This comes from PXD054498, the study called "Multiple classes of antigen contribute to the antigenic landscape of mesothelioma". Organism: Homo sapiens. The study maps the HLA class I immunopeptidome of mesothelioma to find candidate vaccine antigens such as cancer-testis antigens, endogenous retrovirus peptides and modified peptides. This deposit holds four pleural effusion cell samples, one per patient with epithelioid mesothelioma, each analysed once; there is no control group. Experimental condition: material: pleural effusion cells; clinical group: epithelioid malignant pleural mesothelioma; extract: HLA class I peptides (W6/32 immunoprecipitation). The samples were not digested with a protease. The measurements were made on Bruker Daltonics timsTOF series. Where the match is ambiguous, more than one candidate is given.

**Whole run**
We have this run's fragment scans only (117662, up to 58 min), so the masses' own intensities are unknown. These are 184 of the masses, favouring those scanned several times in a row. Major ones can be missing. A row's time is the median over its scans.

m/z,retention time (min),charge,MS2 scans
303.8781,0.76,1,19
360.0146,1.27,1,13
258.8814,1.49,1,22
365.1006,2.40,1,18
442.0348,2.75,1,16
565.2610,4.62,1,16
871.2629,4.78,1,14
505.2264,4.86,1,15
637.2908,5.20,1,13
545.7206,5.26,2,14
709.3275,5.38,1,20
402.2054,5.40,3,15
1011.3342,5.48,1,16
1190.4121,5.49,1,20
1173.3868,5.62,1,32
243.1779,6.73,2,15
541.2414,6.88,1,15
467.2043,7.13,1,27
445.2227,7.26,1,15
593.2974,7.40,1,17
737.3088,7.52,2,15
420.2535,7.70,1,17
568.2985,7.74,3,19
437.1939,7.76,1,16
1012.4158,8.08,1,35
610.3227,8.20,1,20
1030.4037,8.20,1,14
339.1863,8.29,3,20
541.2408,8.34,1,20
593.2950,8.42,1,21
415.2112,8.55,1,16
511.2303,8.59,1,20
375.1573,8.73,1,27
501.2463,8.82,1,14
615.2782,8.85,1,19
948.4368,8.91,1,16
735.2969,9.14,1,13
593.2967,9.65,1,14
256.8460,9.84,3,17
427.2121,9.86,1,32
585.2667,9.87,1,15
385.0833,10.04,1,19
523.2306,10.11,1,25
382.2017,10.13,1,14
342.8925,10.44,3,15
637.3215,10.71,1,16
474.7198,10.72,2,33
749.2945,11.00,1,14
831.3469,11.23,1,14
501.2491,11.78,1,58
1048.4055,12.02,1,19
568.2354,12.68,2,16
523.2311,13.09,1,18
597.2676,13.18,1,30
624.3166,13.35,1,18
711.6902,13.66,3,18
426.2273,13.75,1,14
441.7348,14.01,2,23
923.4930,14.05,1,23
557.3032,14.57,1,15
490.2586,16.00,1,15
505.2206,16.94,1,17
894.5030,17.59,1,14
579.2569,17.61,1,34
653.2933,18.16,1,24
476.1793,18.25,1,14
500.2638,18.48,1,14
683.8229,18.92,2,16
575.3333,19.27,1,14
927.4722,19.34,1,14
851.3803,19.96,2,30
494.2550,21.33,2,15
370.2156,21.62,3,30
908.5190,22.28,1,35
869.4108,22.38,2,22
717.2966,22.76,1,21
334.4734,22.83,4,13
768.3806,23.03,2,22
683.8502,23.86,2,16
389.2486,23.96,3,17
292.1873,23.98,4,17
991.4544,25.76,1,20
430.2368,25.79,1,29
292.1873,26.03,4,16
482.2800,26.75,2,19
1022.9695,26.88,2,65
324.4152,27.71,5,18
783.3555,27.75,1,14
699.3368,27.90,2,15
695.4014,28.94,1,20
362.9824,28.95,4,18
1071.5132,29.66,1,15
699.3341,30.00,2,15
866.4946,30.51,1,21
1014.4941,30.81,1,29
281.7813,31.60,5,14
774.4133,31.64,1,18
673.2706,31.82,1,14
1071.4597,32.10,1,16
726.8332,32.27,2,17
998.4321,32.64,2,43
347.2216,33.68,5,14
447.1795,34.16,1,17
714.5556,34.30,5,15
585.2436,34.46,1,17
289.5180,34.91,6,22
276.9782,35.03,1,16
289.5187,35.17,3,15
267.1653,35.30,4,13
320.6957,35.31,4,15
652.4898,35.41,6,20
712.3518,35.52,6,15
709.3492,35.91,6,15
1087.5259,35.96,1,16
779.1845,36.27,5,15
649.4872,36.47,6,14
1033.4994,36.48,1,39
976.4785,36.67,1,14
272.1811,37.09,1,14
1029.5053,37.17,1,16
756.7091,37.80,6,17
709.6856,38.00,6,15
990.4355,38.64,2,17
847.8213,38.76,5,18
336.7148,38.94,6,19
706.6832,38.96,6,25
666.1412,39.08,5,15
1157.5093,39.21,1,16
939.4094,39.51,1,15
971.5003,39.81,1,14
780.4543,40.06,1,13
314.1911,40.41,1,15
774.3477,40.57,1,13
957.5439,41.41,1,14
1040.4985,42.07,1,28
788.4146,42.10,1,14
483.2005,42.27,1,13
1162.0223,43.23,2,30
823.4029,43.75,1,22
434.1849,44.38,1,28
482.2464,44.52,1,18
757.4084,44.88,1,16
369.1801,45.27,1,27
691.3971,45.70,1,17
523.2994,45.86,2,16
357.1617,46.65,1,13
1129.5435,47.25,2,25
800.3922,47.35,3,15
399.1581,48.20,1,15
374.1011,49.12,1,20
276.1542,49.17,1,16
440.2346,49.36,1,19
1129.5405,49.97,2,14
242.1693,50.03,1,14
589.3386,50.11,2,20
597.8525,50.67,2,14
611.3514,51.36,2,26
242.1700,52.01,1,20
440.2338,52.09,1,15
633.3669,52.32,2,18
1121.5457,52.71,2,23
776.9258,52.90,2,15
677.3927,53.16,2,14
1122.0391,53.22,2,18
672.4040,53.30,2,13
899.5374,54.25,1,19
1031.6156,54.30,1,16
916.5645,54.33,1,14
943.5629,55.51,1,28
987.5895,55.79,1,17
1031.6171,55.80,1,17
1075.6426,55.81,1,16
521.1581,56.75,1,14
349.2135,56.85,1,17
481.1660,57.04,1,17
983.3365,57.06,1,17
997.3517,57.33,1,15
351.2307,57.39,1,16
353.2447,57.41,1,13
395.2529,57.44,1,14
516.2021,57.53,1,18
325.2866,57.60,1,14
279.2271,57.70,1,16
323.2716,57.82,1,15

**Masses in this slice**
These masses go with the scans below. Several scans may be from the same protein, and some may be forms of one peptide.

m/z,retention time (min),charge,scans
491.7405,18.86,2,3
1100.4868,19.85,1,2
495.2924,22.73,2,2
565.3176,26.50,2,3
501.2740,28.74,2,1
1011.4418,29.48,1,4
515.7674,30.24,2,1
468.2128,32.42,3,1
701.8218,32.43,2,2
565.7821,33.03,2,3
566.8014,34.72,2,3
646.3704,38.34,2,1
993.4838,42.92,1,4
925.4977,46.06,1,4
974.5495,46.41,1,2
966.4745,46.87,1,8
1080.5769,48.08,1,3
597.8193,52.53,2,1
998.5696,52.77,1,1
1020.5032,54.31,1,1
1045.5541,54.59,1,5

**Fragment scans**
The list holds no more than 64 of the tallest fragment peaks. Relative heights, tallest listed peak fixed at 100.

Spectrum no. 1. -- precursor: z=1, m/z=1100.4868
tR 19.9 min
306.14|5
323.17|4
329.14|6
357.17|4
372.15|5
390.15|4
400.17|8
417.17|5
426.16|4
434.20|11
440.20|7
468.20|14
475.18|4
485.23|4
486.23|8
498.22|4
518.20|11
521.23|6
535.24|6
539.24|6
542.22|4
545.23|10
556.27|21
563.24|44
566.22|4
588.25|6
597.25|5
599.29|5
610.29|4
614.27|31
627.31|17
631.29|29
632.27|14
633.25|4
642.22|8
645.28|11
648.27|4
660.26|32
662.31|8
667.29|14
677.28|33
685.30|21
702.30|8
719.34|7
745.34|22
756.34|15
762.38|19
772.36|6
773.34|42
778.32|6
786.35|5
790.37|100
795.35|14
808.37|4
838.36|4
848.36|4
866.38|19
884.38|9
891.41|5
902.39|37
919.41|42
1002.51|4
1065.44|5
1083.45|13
Fragment annotation:
ion	m/z
y5	667.29
y6	795.35
y7	866.38
b3	306.14
b4	434.20
b5	563.24
b6	677.28
b7	790.37
b8	919.41
y6-NH3	778.32
y7-H2O	848.36
b5-H2O	545.23
b6-NH3	660.26
b7-H2O	772.36
b7-NH3	773.34
b8-NH3	902.39
a5	535.24
a7	762.38
a8	891.41
parent-NH3	1083.45
AQE internal	329.14
ENL internal	357.17
QENL internal	485.23
Hits:
1) YAAQENLEY (prob. 99%)
Protein: F-box only protein 21 (FBXO21, O94952)

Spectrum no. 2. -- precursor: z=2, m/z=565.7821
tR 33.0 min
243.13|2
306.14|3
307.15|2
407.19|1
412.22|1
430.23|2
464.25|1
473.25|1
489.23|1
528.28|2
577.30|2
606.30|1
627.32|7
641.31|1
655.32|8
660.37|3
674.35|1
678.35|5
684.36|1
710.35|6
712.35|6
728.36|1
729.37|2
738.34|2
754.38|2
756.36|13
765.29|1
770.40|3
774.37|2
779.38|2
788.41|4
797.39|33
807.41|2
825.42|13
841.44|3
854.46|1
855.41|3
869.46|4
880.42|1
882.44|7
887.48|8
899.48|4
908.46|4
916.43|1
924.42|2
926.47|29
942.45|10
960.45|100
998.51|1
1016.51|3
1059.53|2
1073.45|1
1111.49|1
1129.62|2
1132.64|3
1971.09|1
Fragment annotation:
ion	m/z
y2	306.14
y5	710.35
y6	797.39
y7	960.45
y8	1059.53
b5	577.30
b6	678.35
b7	825.42
b8	926.47
y6-H2O	779.38
y7-H2O	942.45
b7-H2O	807.41
b8-H2O	908.46
YSR internal	407.19
Hits:
1) AVYSRTFTW (prob. 99%)
Protein: Unconventional myosin-Ic (MYO1C, O00159)
Probable second peptide in the scan: IEVDGKQVEL/2 at m/z 565.30, with b2 243.13, b7 770.40, y7 788.41, b8 869.46, y8 887.48, b9 998.51, y9 1016.51

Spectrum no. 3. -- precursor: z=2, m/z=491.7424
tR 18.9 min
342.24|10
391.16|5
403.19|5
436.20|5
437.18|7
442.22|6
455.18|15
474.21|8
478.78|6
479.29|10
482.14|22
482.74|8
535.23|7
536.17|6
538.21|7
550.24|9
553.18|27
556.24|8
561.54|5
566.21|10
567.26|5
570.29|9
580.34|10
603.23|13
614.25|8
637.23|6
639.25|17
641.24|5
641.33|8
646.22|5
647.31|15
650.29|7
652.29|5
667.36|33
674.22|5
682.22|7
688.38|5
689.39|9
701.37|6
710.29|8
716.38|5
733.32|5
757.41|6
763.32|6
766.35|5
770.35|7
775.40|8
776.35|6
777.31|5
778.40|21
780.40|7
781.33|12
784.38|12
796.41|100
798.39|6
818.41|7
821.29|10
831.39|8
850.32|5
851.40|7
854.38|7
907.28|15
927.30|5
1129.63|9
Fragment annotation:
ion	m/z
y3	342.24
y4	479.29
y5	580.34
y6	667.36
y7	796.41
b6	641.24
b8	851.40
y7-H2O	778.40
parent-H2O++	482.74
ESTH internal	455.18
Hits:
1) GEESTHPLL (prob. 99%)
Protein: Fibroblast growth factor receptor substrate 2 (FRS2, Q8WU20)

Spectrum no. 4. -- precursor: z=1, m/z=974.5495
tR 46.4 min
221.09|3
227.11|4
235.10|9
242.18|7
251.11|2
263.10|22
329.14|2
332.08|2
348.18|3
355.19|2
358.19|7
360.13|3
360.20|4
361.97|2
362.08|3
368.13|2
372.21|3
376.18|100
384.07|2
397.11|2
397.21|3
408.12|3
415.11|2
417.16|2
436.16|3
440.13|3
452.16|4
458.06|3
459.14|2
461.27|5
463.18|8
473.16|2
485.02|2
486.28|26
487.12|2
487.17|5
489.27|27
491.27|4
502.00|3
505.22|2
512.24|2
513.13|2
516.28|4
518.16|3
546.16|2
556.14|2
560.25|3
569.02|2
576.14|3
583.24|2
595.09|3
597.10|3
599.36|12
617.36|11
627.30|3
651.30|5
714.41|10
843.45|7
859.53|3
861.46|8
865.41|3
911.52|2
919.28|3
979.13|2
Fragment annotation:
ion	m/z
y3	358.19
y4	486.28
y5	599.36
y7	859.53
b2	263.10
b3	376.18
b4	489.27
b5	617.36
b6	714.41
b7	843.45
a2	235.10
a3	348.18
a4	461.27
LK internal	242.18
KPE internal	355.19
Hits:
1) DFLLKPEL (prob. 99%)
Protein: ATP-dependent RNA helicase DDX39A (DDX39A, O00148) (or a close relative)

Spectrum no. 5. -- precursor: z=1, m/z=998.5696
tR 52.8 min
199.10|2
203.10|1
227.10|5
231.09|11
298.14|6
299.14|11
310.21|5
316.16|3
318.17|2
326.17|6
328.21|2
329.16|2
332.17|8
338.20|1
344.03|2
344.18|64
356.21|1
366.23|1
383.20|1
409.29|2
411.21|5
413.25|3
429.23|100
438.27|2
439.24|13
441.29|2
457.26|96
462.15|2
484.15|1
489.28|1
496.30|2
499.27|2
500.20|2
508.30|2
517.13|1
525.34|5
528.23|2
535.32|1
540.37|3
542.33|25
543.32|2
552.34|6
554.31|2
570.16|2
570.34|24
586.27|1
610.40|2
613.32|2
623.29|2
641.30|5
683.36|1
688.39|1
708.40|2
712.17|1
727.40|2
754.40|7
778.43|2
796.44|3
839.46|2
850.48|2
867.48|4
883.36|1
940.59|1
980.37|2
Fragment annotation:
ion	m/z
y3	332.17
y4	429.23
b2	231.09
b3	344.18
b4	457.26
b5	570.34
b7	796.44
b8	867.48
y4-H2O	411.21
b4-H2O	439.24
b5-H2O	552.34
b7-H2O	778.43
a2	203.10
PE-CO internal	199.10
PE internal	227.10
PEA internal	298.14
EIL-H2O internal	338.20
EIL internal	356.21
Hits:
1) TEILIPEAL (prob. 99%)
Protein: PH domain leucine-rich repeat-containing protein phosphatase 2 (PHLPP2, Q6ZVD8)

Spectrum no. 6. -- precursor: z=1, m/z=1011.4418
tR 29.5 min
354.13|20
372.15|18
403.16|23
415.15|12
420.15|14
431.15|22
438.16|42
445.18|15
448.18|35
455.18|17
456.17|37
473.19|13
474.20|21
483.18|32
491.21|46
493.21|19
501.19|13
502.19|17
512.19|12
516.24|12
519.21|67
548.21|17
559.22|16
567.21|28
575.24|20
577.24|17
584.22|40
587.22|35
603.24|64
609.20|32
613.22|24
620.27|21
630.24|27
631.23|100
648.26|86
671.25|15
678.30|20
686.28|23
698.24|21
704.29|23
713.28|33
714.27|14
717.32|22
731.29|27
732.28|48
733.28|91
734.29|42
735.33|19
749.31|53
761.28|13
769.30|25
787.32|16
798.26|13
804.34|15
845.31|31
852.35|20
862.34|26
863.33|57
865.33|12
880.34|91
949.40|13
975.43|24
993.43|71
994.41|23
Fragment annotation:
ion	m/z
y6	678.30
y7	735.33
b4	448.18
b5	519.21
b6	648.26
b7	749.31
b8	880.34
y7-H2O	717.32
b4-NH3	431.15
b5-H2O	501.19
b5-NH3	502.19
b6-H2O	630.24
b6-NH3	631.23
b7-H2O	731.29
b7-NH3	732.28
b8-H2O	862.34
b8-NH3	863.33
a5	491.21
a6	620.27
a8	852.35
parent-H2O	993.43
parent-NH3	994.41
EGNA internal	372.15
Hits:
1) FEGNAETML (prob. 99%)
Protein: Probable thioesterase PNKD (PNKD, Q8N490)

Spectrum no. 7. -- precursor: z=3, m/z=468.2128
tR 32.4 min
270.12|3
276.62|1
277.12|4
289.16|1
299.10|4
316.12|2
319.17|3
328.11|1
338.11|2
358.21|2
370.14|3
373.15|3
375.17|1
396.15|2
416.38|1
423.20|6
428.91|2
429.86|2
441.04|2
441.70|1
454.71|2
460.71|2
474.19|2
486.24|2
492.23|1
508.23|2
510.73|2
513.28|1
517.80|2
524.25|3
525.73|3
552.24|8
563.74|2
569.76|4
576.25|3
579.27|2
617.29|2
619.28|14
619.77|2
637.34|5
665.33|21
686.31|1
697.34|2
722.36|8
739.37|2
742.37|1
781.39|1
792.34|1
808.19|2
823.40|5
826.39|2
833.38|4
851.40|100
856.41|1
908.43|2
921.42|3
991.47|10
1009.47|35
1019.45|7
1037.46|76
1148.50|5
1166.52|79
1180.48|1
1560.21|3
Fragment annotation:
ion	m/z
b3	423.20
b4	552.24
b4++	276.62
b5	665.33
b6	722.36
b7	851.40
b8	1037.46
b9	1166.52
b10++	619.28
b7-H2O	833.38
b8-H2O	1019.45
b8-NH3++	510.73
b9-H2O	1148.50
a4	524.25
a5	637.34
a7	823.40
a8	1009.47
EW internal	316.12
GEW internal	373.15
EHE internal	396.15
IGEW internal	486.24
b10++ isotope	619.77
Hits:
1) REHEIGEWEAF (prob. 99%)
Protein: Ras association domain-containing protein 3 (RASSF3, Q86WH2)

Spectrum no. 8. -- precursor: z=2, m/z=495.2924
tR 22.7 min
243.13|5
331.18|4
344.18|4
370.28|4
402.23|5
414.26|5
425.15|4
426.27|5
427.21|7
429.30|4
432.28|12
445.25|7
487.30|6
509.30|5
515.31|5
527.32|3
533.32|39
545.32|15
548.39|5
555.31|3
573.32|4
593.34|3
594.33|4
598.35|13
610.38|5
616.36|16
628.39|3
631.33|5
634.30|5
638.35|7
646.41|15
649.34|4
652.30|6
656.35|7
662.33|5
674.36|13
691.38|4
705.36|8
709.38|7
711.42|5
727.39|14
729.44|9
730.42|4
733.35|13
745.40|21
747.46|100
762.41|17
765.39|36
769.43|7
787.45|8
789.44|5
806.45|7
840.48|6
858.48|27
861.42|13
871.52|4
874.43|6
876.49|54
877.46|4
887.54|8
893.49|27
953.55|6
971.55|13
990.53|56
Fragment annotation:
ion	m/z
y4	432.28
y5	533.32
y6	646.41
y7	747.46
y8	876.49
b3	344.18
b7	787.45
b8	858.48
y4-H2O	414.26
y5-H2O	515.31
y6-H2O	628.39
y7-H2O	729.44
y7-NH3	730.42
b7-H2O	769.43
TKTA internal	402.23
Hits:
1) IETLTKTAL (prob. 99%)
Protein: Unconventional myosin-Ic (MYO1C, O00159)

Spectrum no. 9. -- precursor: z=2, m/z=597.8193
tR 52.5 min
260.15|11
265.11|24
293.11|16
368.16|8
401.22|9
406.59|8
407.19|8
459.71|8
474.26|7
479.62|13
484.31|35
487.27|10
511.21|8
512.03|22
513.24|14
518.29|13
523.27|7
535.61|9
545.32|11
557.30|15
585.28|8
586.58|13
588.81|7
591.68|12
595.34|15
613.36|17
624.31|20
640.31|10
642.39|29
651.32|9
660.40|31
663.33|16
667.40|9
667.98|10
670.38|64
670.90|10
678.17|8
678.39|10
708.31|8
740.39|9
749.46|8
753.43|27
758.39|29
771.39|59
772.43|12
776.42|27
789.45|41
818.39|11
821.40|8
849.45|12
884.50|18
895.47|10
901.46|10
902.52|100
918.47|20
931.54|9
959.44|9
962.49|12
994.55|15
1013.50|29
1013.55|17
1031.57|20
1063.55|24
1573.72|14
Fragment annotation:
ion	m/z
y5	660.40
y6	789.45
y7	902.52
y8	1031.57
b2	293.11
b5	663.33
b6	776.42
b7	962.49
b8	1063.55
y3-H2O	401.22
y5-H2O	642.39
y6-NH3	772.43
y7-H2O	884.50
y8-H2O	1013.55
b6-H2O	758.39
b8-H2O++	523.27
a2	265.11
parent-H2O++	588.81
LEKL internal	484.31
EKLW internal	557.30
Hits:
1) YELEKLWTL (prob. 99%)
Protein: Mitochondrial assembly of ribosomal large subunit protein 1 (MALSU1, Q96EH3)

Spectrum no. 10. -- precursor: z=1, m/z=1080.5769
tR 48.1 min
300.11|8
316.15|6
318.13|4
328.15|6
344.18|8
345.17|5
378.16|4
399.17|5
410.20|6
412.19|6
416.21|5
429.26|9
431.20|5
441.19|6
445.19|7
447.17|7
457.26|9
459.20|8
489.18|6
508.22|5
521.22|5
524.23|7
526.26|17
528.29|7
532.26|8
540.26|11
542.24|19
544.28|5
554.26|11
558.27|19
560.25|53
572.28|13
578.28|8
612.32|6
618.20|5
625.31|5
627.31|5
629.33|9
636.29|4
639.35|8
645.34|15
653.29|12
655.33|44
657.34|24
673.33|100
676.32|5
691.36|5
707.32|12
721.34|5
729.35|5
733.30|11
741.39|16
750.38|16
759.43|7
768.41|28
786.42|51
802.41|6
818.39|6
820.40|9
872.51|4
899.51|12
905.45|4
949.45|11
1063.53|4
Fragment annotation:
ion	m/z
b5	560.25
b6	673.33
b7	786.42
b8	899.51
b5-H2O	542.24
b6-H2O	655.33
b7-H2O	768.41
a5	532.26
a6	645.34
TDT-H2O internal	300.11
TDT internal	318.13
TEL internal	344.18
TDTE internal	447.17
TELI internal	457.26
DTEL internal	459.20
Hits:
1) LTDTELILY (prob. 99%)
Protein: Fibroblast growth factor receptor substrate 2 (FRS2, Q8WU20)

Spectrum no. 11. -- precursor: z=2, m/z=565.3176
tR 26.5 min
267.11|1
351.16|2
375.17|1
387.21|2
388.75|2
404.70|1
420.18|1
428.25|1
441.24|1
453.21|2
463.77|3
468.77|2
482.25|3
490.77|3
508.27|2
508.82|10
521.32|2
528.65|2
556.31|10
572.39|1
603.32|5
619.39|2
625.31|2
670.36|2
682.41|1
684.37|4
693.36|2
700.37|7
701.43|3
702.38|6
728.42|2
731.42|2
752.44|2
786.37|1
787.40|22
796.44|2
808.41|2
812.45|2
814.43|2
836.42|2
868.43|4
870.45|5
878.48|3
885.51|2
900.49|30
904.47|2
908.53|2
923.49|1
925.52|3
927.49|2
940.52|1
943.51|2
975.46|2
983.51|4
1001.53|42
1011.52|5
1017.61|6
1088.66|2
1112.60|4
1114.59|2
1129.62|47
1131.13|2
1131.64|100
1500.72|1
Fragment annotation:
ion	m/z
y4	603.32
y5	700.37
y6	787.40
y7	900.49
y8	1001.53
b7	812.45
b8	925.52
y8-H2O	983.51
b8-NH3	908.53
parent-H2O++	556.31
parent	1129.62
Hits:
1) KTLSPRELW (prob. 99%)
Protein: Protein Aster-A (GRAMD1A, Q96CP6)

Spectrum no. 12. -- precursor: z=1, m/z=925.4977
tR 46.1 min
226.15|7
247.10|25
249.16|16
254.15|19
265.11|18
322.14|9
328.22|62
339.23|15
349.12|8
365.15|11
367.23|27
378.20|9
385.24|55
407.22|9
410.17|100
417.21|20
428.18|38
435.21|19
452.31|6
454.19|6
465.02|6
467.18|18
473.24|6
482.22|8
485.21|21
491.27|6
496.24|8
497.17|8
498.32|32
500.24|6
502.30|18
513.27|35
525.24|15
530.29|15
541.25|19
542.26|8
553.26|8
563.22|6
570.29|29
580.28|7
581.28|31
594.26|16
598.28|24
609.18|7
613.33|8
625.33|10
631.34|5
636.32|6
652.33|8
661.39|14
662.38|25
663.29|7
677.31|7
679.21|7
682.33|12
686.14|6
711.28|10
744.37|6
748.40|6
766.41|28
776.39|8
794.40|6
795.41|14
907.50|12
Fragment annotation:
ion	m/z
y3	328.22
y4	385.24
y5	498.32
y6	661.39
b2	265.11
b3	428.18
b4	541.25
b5	598.28
b7	794.40
y4-H2O	367.23
b5-H2O	580.28
b6-H2O	677.31
b7-H2O	776.39
a4	513.27
a5	570.29
a7	766.41
parent-H2O	907.50
GPV internal	254.15
TYI internal	378.20
TYIG internal	435.21
b4 isotope	542.26
Hits:
1) YTYIGPVL (prob. 99%)
Protein: Unconventional myosin-Ic (MYO1C, O00159)

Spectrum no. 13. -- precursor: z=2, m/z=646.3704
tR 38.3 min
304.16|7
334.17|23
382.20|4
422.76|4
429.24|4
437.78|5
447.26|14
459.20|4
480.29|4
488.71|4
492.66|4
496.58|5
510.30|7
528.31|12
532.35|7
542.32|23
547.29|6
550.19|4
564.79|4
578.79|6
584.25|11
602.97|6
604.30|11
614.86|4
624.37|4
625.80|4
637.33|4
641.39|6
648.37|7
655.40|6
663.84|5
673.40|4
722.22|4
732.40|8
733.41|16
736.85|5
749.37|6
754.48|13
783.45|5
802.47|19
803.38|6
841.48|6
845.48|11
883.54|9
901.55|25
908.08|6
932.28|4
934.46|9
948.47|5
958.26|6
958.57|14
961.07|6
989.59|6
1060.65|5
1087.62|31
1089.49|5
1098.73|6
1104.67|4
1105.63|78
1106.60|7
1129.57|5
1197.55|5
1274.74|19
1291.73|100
Fragment annotation:
ion	m/z
y2	304.16
y4	547.29
y5	604.30
y6	732.40
y7	845.48
y8	958.57
y9	1105.63
b3	334.17
b4	447.26
b10	1087.62
b4-H2O	429.24
b5-H2O	542.32
parent	1291.73
Hits:
1) SVFLIKGDKVW (prob. 99%)
Protein: Hemopexin (HPX, P02790)

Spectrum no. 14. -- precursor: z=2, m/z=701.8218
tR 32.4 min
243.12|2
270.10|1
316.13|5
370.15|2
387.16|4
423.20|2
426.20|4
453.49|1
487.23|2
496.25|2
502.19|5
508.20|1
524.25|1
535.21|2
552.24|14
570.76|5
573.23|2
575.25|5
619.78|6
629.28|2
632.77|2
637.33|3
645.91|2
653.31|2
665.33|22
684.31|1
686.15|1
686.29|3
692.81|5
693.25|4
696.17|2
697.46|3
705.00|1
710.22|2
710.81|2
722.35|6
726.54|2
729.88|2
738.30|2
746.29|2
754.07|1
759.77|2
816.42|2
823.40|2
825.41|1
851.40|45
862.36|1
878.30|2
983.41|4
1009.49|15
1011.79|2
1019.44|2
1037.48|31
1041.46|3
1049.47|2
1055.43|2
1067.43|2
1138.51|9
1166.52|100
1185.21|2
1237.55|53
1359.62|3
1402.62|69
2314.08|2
The same neutral mass as scan 7, in a different charge state and at about the same time. The peaks in common include scan 7's b3, b4, b5, b6, b7, b8 and b9.
Fragment annotation:
ion	m/z
y6	738.30
b3	423.20
b4	552.24
b5	665.33
b6	722.35
b7	851.40
b7++	426.20
b8	1037.48
b9	1166.52
b10	1237.55
b4-NH3	535.21
b9-NH3++	575.25
a4	524.25
a5	637.33
a7	823.40
a8	1009.49
a9	1138.51
parent-H2O++	692.81
parent	1402.62
EW internal	316.13
WEA internal	387.16
GEWE internal	502.19
Hits:
1) REHEIGEWEAF (prob. 99%)
Protein: Ras association domain-containing protein 3 (RASSF3, Q86WH2)

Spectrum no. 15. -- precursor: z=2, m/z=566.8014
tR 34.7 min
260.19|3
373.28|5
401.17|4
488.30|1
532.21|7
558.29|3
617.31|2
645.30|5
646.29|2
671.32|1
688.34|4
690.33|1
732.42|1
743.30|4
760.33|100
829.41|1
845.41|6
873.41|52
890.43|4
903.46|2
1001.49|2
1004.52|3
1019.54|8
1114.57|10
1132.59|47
Fragment annotation:
ion	m/z
y2	260.19
y3	373.28
y4	488.30
y6	732.42
b3	401.17
b4	532.21
b5	645.30
b6	760.33
b7	873.41
b8	1001.49
b6-NH3	743.30
a5	617.31
a7	845.41
parent-NH3++	558.29
parent	1132.59
Hits:
1) REDMIDIKL (prob. 99%)
Protein: Ras-related protein Rab-6A (RAB6A, P20340)

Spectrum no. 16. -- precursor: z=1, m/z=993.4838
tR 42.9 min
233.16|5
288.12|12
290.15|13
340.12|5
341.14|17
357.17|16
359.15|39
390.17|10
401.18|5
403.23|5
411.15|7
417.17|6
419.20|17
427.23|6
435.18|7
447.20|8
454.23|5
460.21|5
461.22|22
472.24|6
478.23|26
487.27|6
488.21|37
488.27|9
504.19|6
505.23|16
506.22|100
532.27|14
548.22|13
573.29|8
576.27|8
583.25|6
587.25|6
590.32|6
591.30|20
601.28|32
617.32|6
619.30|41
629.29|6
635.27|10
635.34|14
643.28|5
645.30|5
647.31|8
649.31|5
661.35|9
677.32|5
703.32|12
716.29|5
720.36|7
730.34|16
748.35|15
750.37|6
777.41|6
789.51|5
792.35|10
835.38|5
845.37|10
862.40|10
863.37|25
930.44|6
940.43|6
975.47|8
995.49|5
Fragment annotation:
ion	m/z
y4	488.27
y5	635.34
y7	777.41
b3	288.12
b4	359.15
b5	506.22
b6	619.30
b7	748.35
b8	862.40
y3-H2O	357.17
y5-H2O	617.32
b4-H2O	341.14
b5-H2O	488.21
b6-H2O	601.28
b7-H2O	730.34
b8-NH3	845.37
a5	478.23
a6	591.30
parent-H2O	975.47
AAF internal	290.15
AAFI internal	403.23
Hits:
1) SEAAFIENL (prob. 99%)
Protein: Unconventional myosin-Ic (MYO1C, O00159)

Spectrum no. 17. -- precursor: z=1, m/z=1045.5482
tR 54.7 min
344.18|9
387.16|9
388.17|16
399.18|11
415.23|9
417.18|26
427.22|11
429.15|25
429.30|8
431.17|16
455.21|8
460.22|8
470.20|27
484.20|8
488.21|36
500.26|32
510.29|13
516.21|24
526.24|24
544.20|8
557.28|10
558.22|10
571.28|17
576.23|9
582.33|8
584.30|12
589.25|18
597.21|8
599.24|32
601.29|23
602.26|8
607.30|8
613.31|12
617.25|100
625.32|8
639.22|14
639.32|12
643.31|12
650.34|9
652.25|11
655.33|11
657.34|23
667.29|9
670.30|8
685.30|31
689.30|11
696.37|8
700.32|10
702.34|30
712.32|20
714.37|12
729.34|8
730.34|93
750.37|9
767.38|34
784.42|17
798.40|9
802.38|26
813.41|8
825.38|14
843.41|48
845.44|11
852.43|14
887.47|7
Fragment annotation:
ion	m/z
y4	429.30
b3	417.18
b4	488.21
b5	617.25
b6	730.34
b7	843.41
b4-H2O	470.20
b5-H2O	599.24
b6-H2O	712.32
b7-H2O	825.38
a4	460.22
a5	589.25
a6	702.34
EWA internal	387.16
EWAE internal	516.21
Hits:
1) TEWAEILAL (prob. 99%)
Protein: Protein Aster-A (GRAMD1A, Q96CP6)

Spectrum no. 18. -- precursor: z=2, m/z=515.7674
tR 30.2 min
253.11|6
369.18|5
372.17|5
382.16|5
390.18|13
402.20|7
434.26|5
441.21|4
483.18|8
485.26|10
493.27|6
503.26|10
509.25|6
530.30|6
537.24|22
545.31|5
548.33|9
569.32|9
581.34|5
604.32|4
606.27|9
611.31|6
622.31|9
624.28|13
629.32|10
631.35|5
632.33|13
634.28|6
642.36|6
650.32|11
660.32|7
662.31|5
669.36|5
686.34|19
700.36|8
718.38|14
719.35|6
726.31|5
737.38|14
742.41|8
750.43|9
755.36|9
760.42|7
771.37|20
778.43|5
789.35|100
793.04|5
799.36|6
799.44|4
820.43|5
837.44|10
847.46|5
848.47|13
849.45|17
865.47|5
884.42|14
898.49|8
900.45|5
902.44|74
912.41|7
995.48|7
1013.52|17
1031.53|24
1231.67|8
Fragment annotation:
ion	m/z
y2	253.11
y5	629.32
y6	686.34
y7	789.35
y8	902.44
b4	402.20
b5	530.30
b6	631.35
b7	778.43
b8	865.47
y5-H2O	611.31
y8-H2O	884.42
b7-H2O	760.42
b8-H2O	847.46
a7	750.43
a8	837.44
CGKT internal	390.18
Hits:
1) KLCGKTFSF (prob. 99%)
Protein: Zinc finger protein 14 (ZNF14, P17017)

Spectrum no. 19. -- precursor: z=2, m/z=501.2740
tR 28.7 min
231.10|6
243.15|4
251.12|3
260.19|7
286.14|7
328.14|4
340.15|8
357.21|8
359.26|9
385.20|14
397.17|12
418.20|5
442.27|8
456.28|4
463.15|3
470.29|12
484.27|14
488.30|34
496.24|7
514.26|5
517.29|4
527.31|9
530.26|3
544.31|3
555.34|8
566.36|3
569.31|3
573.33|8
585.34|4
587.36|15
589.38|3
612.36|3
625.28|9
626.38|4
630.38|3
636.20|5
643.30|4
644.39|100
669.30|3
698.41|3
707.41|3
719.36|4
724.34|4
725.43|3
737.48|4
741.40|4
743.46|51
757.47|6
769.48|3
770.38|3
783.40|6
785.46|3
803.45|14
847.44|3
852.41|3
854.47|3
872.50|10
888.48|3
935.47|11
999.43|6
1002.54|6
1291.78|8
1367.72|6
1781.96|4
Fragment annotation:
ion	m/z
y2	260.19
y3	359.26
y4	488.30
y5	587.36
y6	644.39
y7	743.46
y8	872.50
b5	514.26
b6	643.30
y4-H2O	470.29
y6-H2O	626.38
y7-H2O	725.43
y8-H2O	854.47
b3-H2O	340.15
b4-H2O	397.17
b5-H2O	496.24
b6-H2O	625.28
b7-H2O	724.34
a2	231.10
EVG internal	286.14
EVK internal	357.21
EVGV internal	385.20
VEVK internal	456.28
Hits:
1) EEVGVEVKL (prob. 99%)
Protein: F-box only protein 21 (FBXO21, O94952)

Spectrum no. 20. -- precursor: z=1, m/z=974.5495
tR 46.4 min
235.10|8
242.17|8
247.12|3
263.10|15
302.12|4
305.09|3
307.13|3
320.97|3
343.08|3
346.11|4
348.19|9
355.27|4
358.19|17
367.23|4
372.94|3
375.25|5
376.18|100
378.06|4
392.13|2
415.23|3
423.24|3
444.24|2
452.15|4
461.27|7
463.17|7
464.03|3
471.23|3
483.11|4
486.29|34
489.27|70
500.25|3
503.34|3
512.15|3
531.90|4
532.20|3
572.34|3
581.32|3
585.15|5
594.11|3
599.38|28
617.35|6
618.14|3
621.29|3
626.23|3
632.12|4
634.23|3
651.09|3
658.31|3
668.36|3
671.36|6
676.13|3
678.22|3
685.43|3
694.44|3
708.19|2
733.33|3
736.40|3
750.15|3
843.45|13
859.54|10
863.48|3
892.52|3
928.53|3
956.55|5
The same precursor as scan 4 and at about the same time. The peaks in common include scan 4's b2, b3, b4, b5, b7, y3, y4 and y7.
Fragment annotation:
ion	m/z
y3	358.19
y4	486.29
y5	599.38
y7	859.54
b2	263.10
b3	376.18
b4	489.27
b5	617.35
b7	843.45
y6-H2O	694.44
a2	235.10
a3	348.19
a4	461.27
parent-H2O	956.55
LLK internal	355.27
Hits:
1) DFLLKPEL (prob. 99%)
Protein: ATP-dependent RNA helicase DDX39A (DDX39A, O00148) (or a close relative)

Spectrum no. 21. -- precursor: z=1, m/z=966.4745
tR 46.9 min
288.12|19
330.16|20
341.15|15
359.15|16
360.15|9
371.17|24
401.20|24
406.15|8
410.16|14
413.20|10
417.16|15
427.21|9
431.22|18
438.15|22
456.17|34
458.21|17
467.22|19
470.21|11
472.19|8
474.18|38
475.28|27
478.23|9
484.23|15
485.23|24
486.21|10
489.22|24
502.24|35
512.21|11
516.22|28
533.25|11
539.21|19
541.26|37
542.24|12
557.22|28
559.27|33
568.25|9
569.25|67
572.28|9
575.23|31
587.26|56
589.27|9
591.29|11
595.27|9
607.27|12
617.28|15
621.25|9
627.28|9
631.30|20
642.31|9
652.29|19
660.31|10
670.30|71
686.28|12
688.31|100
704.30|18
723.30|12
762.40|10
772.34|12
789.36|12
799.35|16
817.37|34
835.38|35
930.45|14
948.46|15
Fragment annotation:
ion	m/z
b4	359.15
b5	474.18
b6	587.26
b7	688.31
b8	835.38
y7-H2O	762.40
b5-H2O	456.17
b6-H2O	569.25
b7-H2O	670.30
b8-H2O	817.37
a6	559.27
a7	660.31
parent-H2O	948.46
ATD internal	288.12
TDL internal	330.16
ATDL internal	401.20
EATD internal	417.16
Hits:
1) GEATDLTFL (prob. 99%)
Protein: Unconventional myosin-Ic (MYO1C, O00159)

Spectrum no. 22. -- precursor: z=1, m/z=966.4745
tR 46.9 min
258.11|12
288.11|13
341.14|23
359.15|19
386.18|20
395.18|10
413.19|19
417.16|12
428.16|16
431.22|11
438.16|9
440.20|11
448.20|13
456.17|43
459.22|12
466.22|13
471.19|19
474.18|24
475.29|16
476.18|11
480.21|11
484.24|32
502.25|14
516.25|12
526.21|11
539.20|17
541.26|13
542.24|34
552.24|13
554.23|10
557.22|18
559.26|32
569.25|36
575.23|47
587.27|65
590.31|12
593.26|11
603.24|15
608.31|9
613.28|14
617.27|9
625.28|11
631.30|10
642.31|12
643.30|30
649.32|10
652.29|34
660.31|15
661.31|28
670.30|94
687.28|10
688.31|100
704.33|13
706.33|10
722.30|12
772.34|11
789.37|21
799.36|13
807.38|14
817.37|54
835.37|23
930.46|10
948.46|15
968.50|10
Same precursor as scan 21 and at about the same time. Recurring here: scan 21's b4, b5, b6 and b7.
Fragment annotation:
ion	m/z
b3	258.11
b4	359.15
b5	474.18
b6	587.27
b7	688.31
y4-H2O	475.29
y5-H2O	590.31
b5-H2O	456.17
b6-H2O	569.25
b7-H2O	670.30
b8-H2O	817.37
a6	559.26
a7	660.31
parent-H2O	948.46
ATD internal	288.11
EATD internal	417.16
TDLT internal	431.22
Hits:
1) GEATDLTFL (prob. 99%)
Protein: Unconventional myosin-Ic (MYO1C, O00159)

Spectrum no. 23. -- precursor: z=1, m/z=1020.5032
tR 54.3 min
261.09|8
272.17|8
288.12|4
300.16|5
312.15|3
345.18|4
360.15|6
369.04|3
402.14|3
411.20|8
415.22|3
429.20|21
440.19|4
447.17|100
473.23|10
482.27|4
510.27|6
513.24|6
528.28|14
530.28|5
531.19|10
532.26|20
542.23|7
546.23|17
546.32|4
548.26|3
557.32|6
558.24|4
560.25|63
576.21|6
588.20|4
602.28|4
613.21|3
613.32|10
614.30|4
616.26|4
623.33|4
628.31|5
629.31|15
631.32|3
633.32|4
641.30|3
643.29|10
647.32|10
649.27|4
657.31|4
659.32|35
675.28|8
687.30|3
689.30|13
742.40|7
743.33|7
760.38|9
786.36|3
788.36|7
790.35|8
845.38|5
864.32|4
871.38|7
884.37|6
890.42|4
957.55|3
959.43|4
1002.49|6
Fragment annotation:
ion	m/z
b2	261.09
b3	447.17
b4	560.25
b5	659.32
b6	788.36
b5-H2O	641.30
a4	532.26
a5	631.32
parent-H2O	1002.49
EWLV internal	528.28
Hits:
1) MEWLVETL (prob. 98%)
Protein: ADP-ribosylation factor-like protein 1 (ARL1, P40616)

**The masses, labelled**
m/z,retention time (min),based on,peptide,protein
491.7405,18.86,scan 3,GEESTHPLL,FRS2
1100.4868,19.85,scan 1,YAAQENLEY,FBXO21
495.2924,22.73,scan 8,IETLTKTAL,MYO1C
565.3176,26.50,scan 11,KTLSPRELW,GRAMD1A
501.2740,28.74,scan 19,EEVGVEVKL,FBXO21
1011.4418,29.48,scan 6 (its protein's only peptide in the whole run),FEGNAETML,PNKD (rests on one peptide)
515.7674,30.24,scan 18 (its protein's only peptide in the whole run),KLCGKTFSF,ZNF14 (rests on one peptide)
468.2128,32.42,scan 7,REHEIGEWEAF,RASSF3
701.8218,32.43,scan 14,REHEIGEWEAF,RASSF3
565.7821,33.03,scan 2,AVYSRTFTW,MYO1C
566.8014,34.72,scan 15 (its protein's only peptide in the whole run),REDMIDIKL,RAB6A (rests on one peptide)
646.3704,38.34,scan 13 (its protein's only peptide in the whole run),SVFLIKGDKVW,HPX (rests on one peptide)
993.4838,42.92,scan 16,SEAAFIENL,MYO1C
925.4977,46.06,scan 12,YTYIGPVL,MYO1C
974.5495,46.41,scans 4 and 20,DFLLKPEL,DDX39A (or a close relative)
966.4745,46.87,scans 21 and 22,GEATDLTFL,MYO1C
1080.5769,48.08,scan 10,LTDTELILY,FRS2
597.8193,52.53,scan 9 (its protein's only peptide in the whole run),YELEKLWTL,MALSU1 (rests on one peptide)
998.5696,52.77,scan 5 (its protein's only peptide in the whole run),TEILIPEAL,PHLPP2 (rests on one peptide)
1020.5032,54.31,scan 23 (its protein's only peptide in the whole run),MEWLVETL,ARL1 (rests on one peptide)
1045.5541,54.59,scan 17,TEWAEILAL,GRAMD1A

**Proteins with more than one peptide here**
- Scans 1 and 19: 2 peptides of F-box only protein 21 (FBXO21, O94952). These scans cover residues 484-492 and 562-570 of its 628 residues.
- Scans 2, 8, 12, 16, 21 and 22: 5 peptides of Unconventional myosin-Ic (MYO1C, O00159). These scans cover residues 59-67, 77-84, 384-392, 502-510 and 1000-1008 of its 1063 residues.
- Scans 3 and 10: 2 peptides of Fibroblast growth factor receptor substrate 2 (FRS2, Q8WU20). These scans cover residues 40-48 and 179-187 of its 508 residues.
- Scans 11 and 17: 2 peptides of Protein Aster-A (GRAMD1A, Q96CP6). These scans cover residues 202-210 and 661-669 of its 724 residues.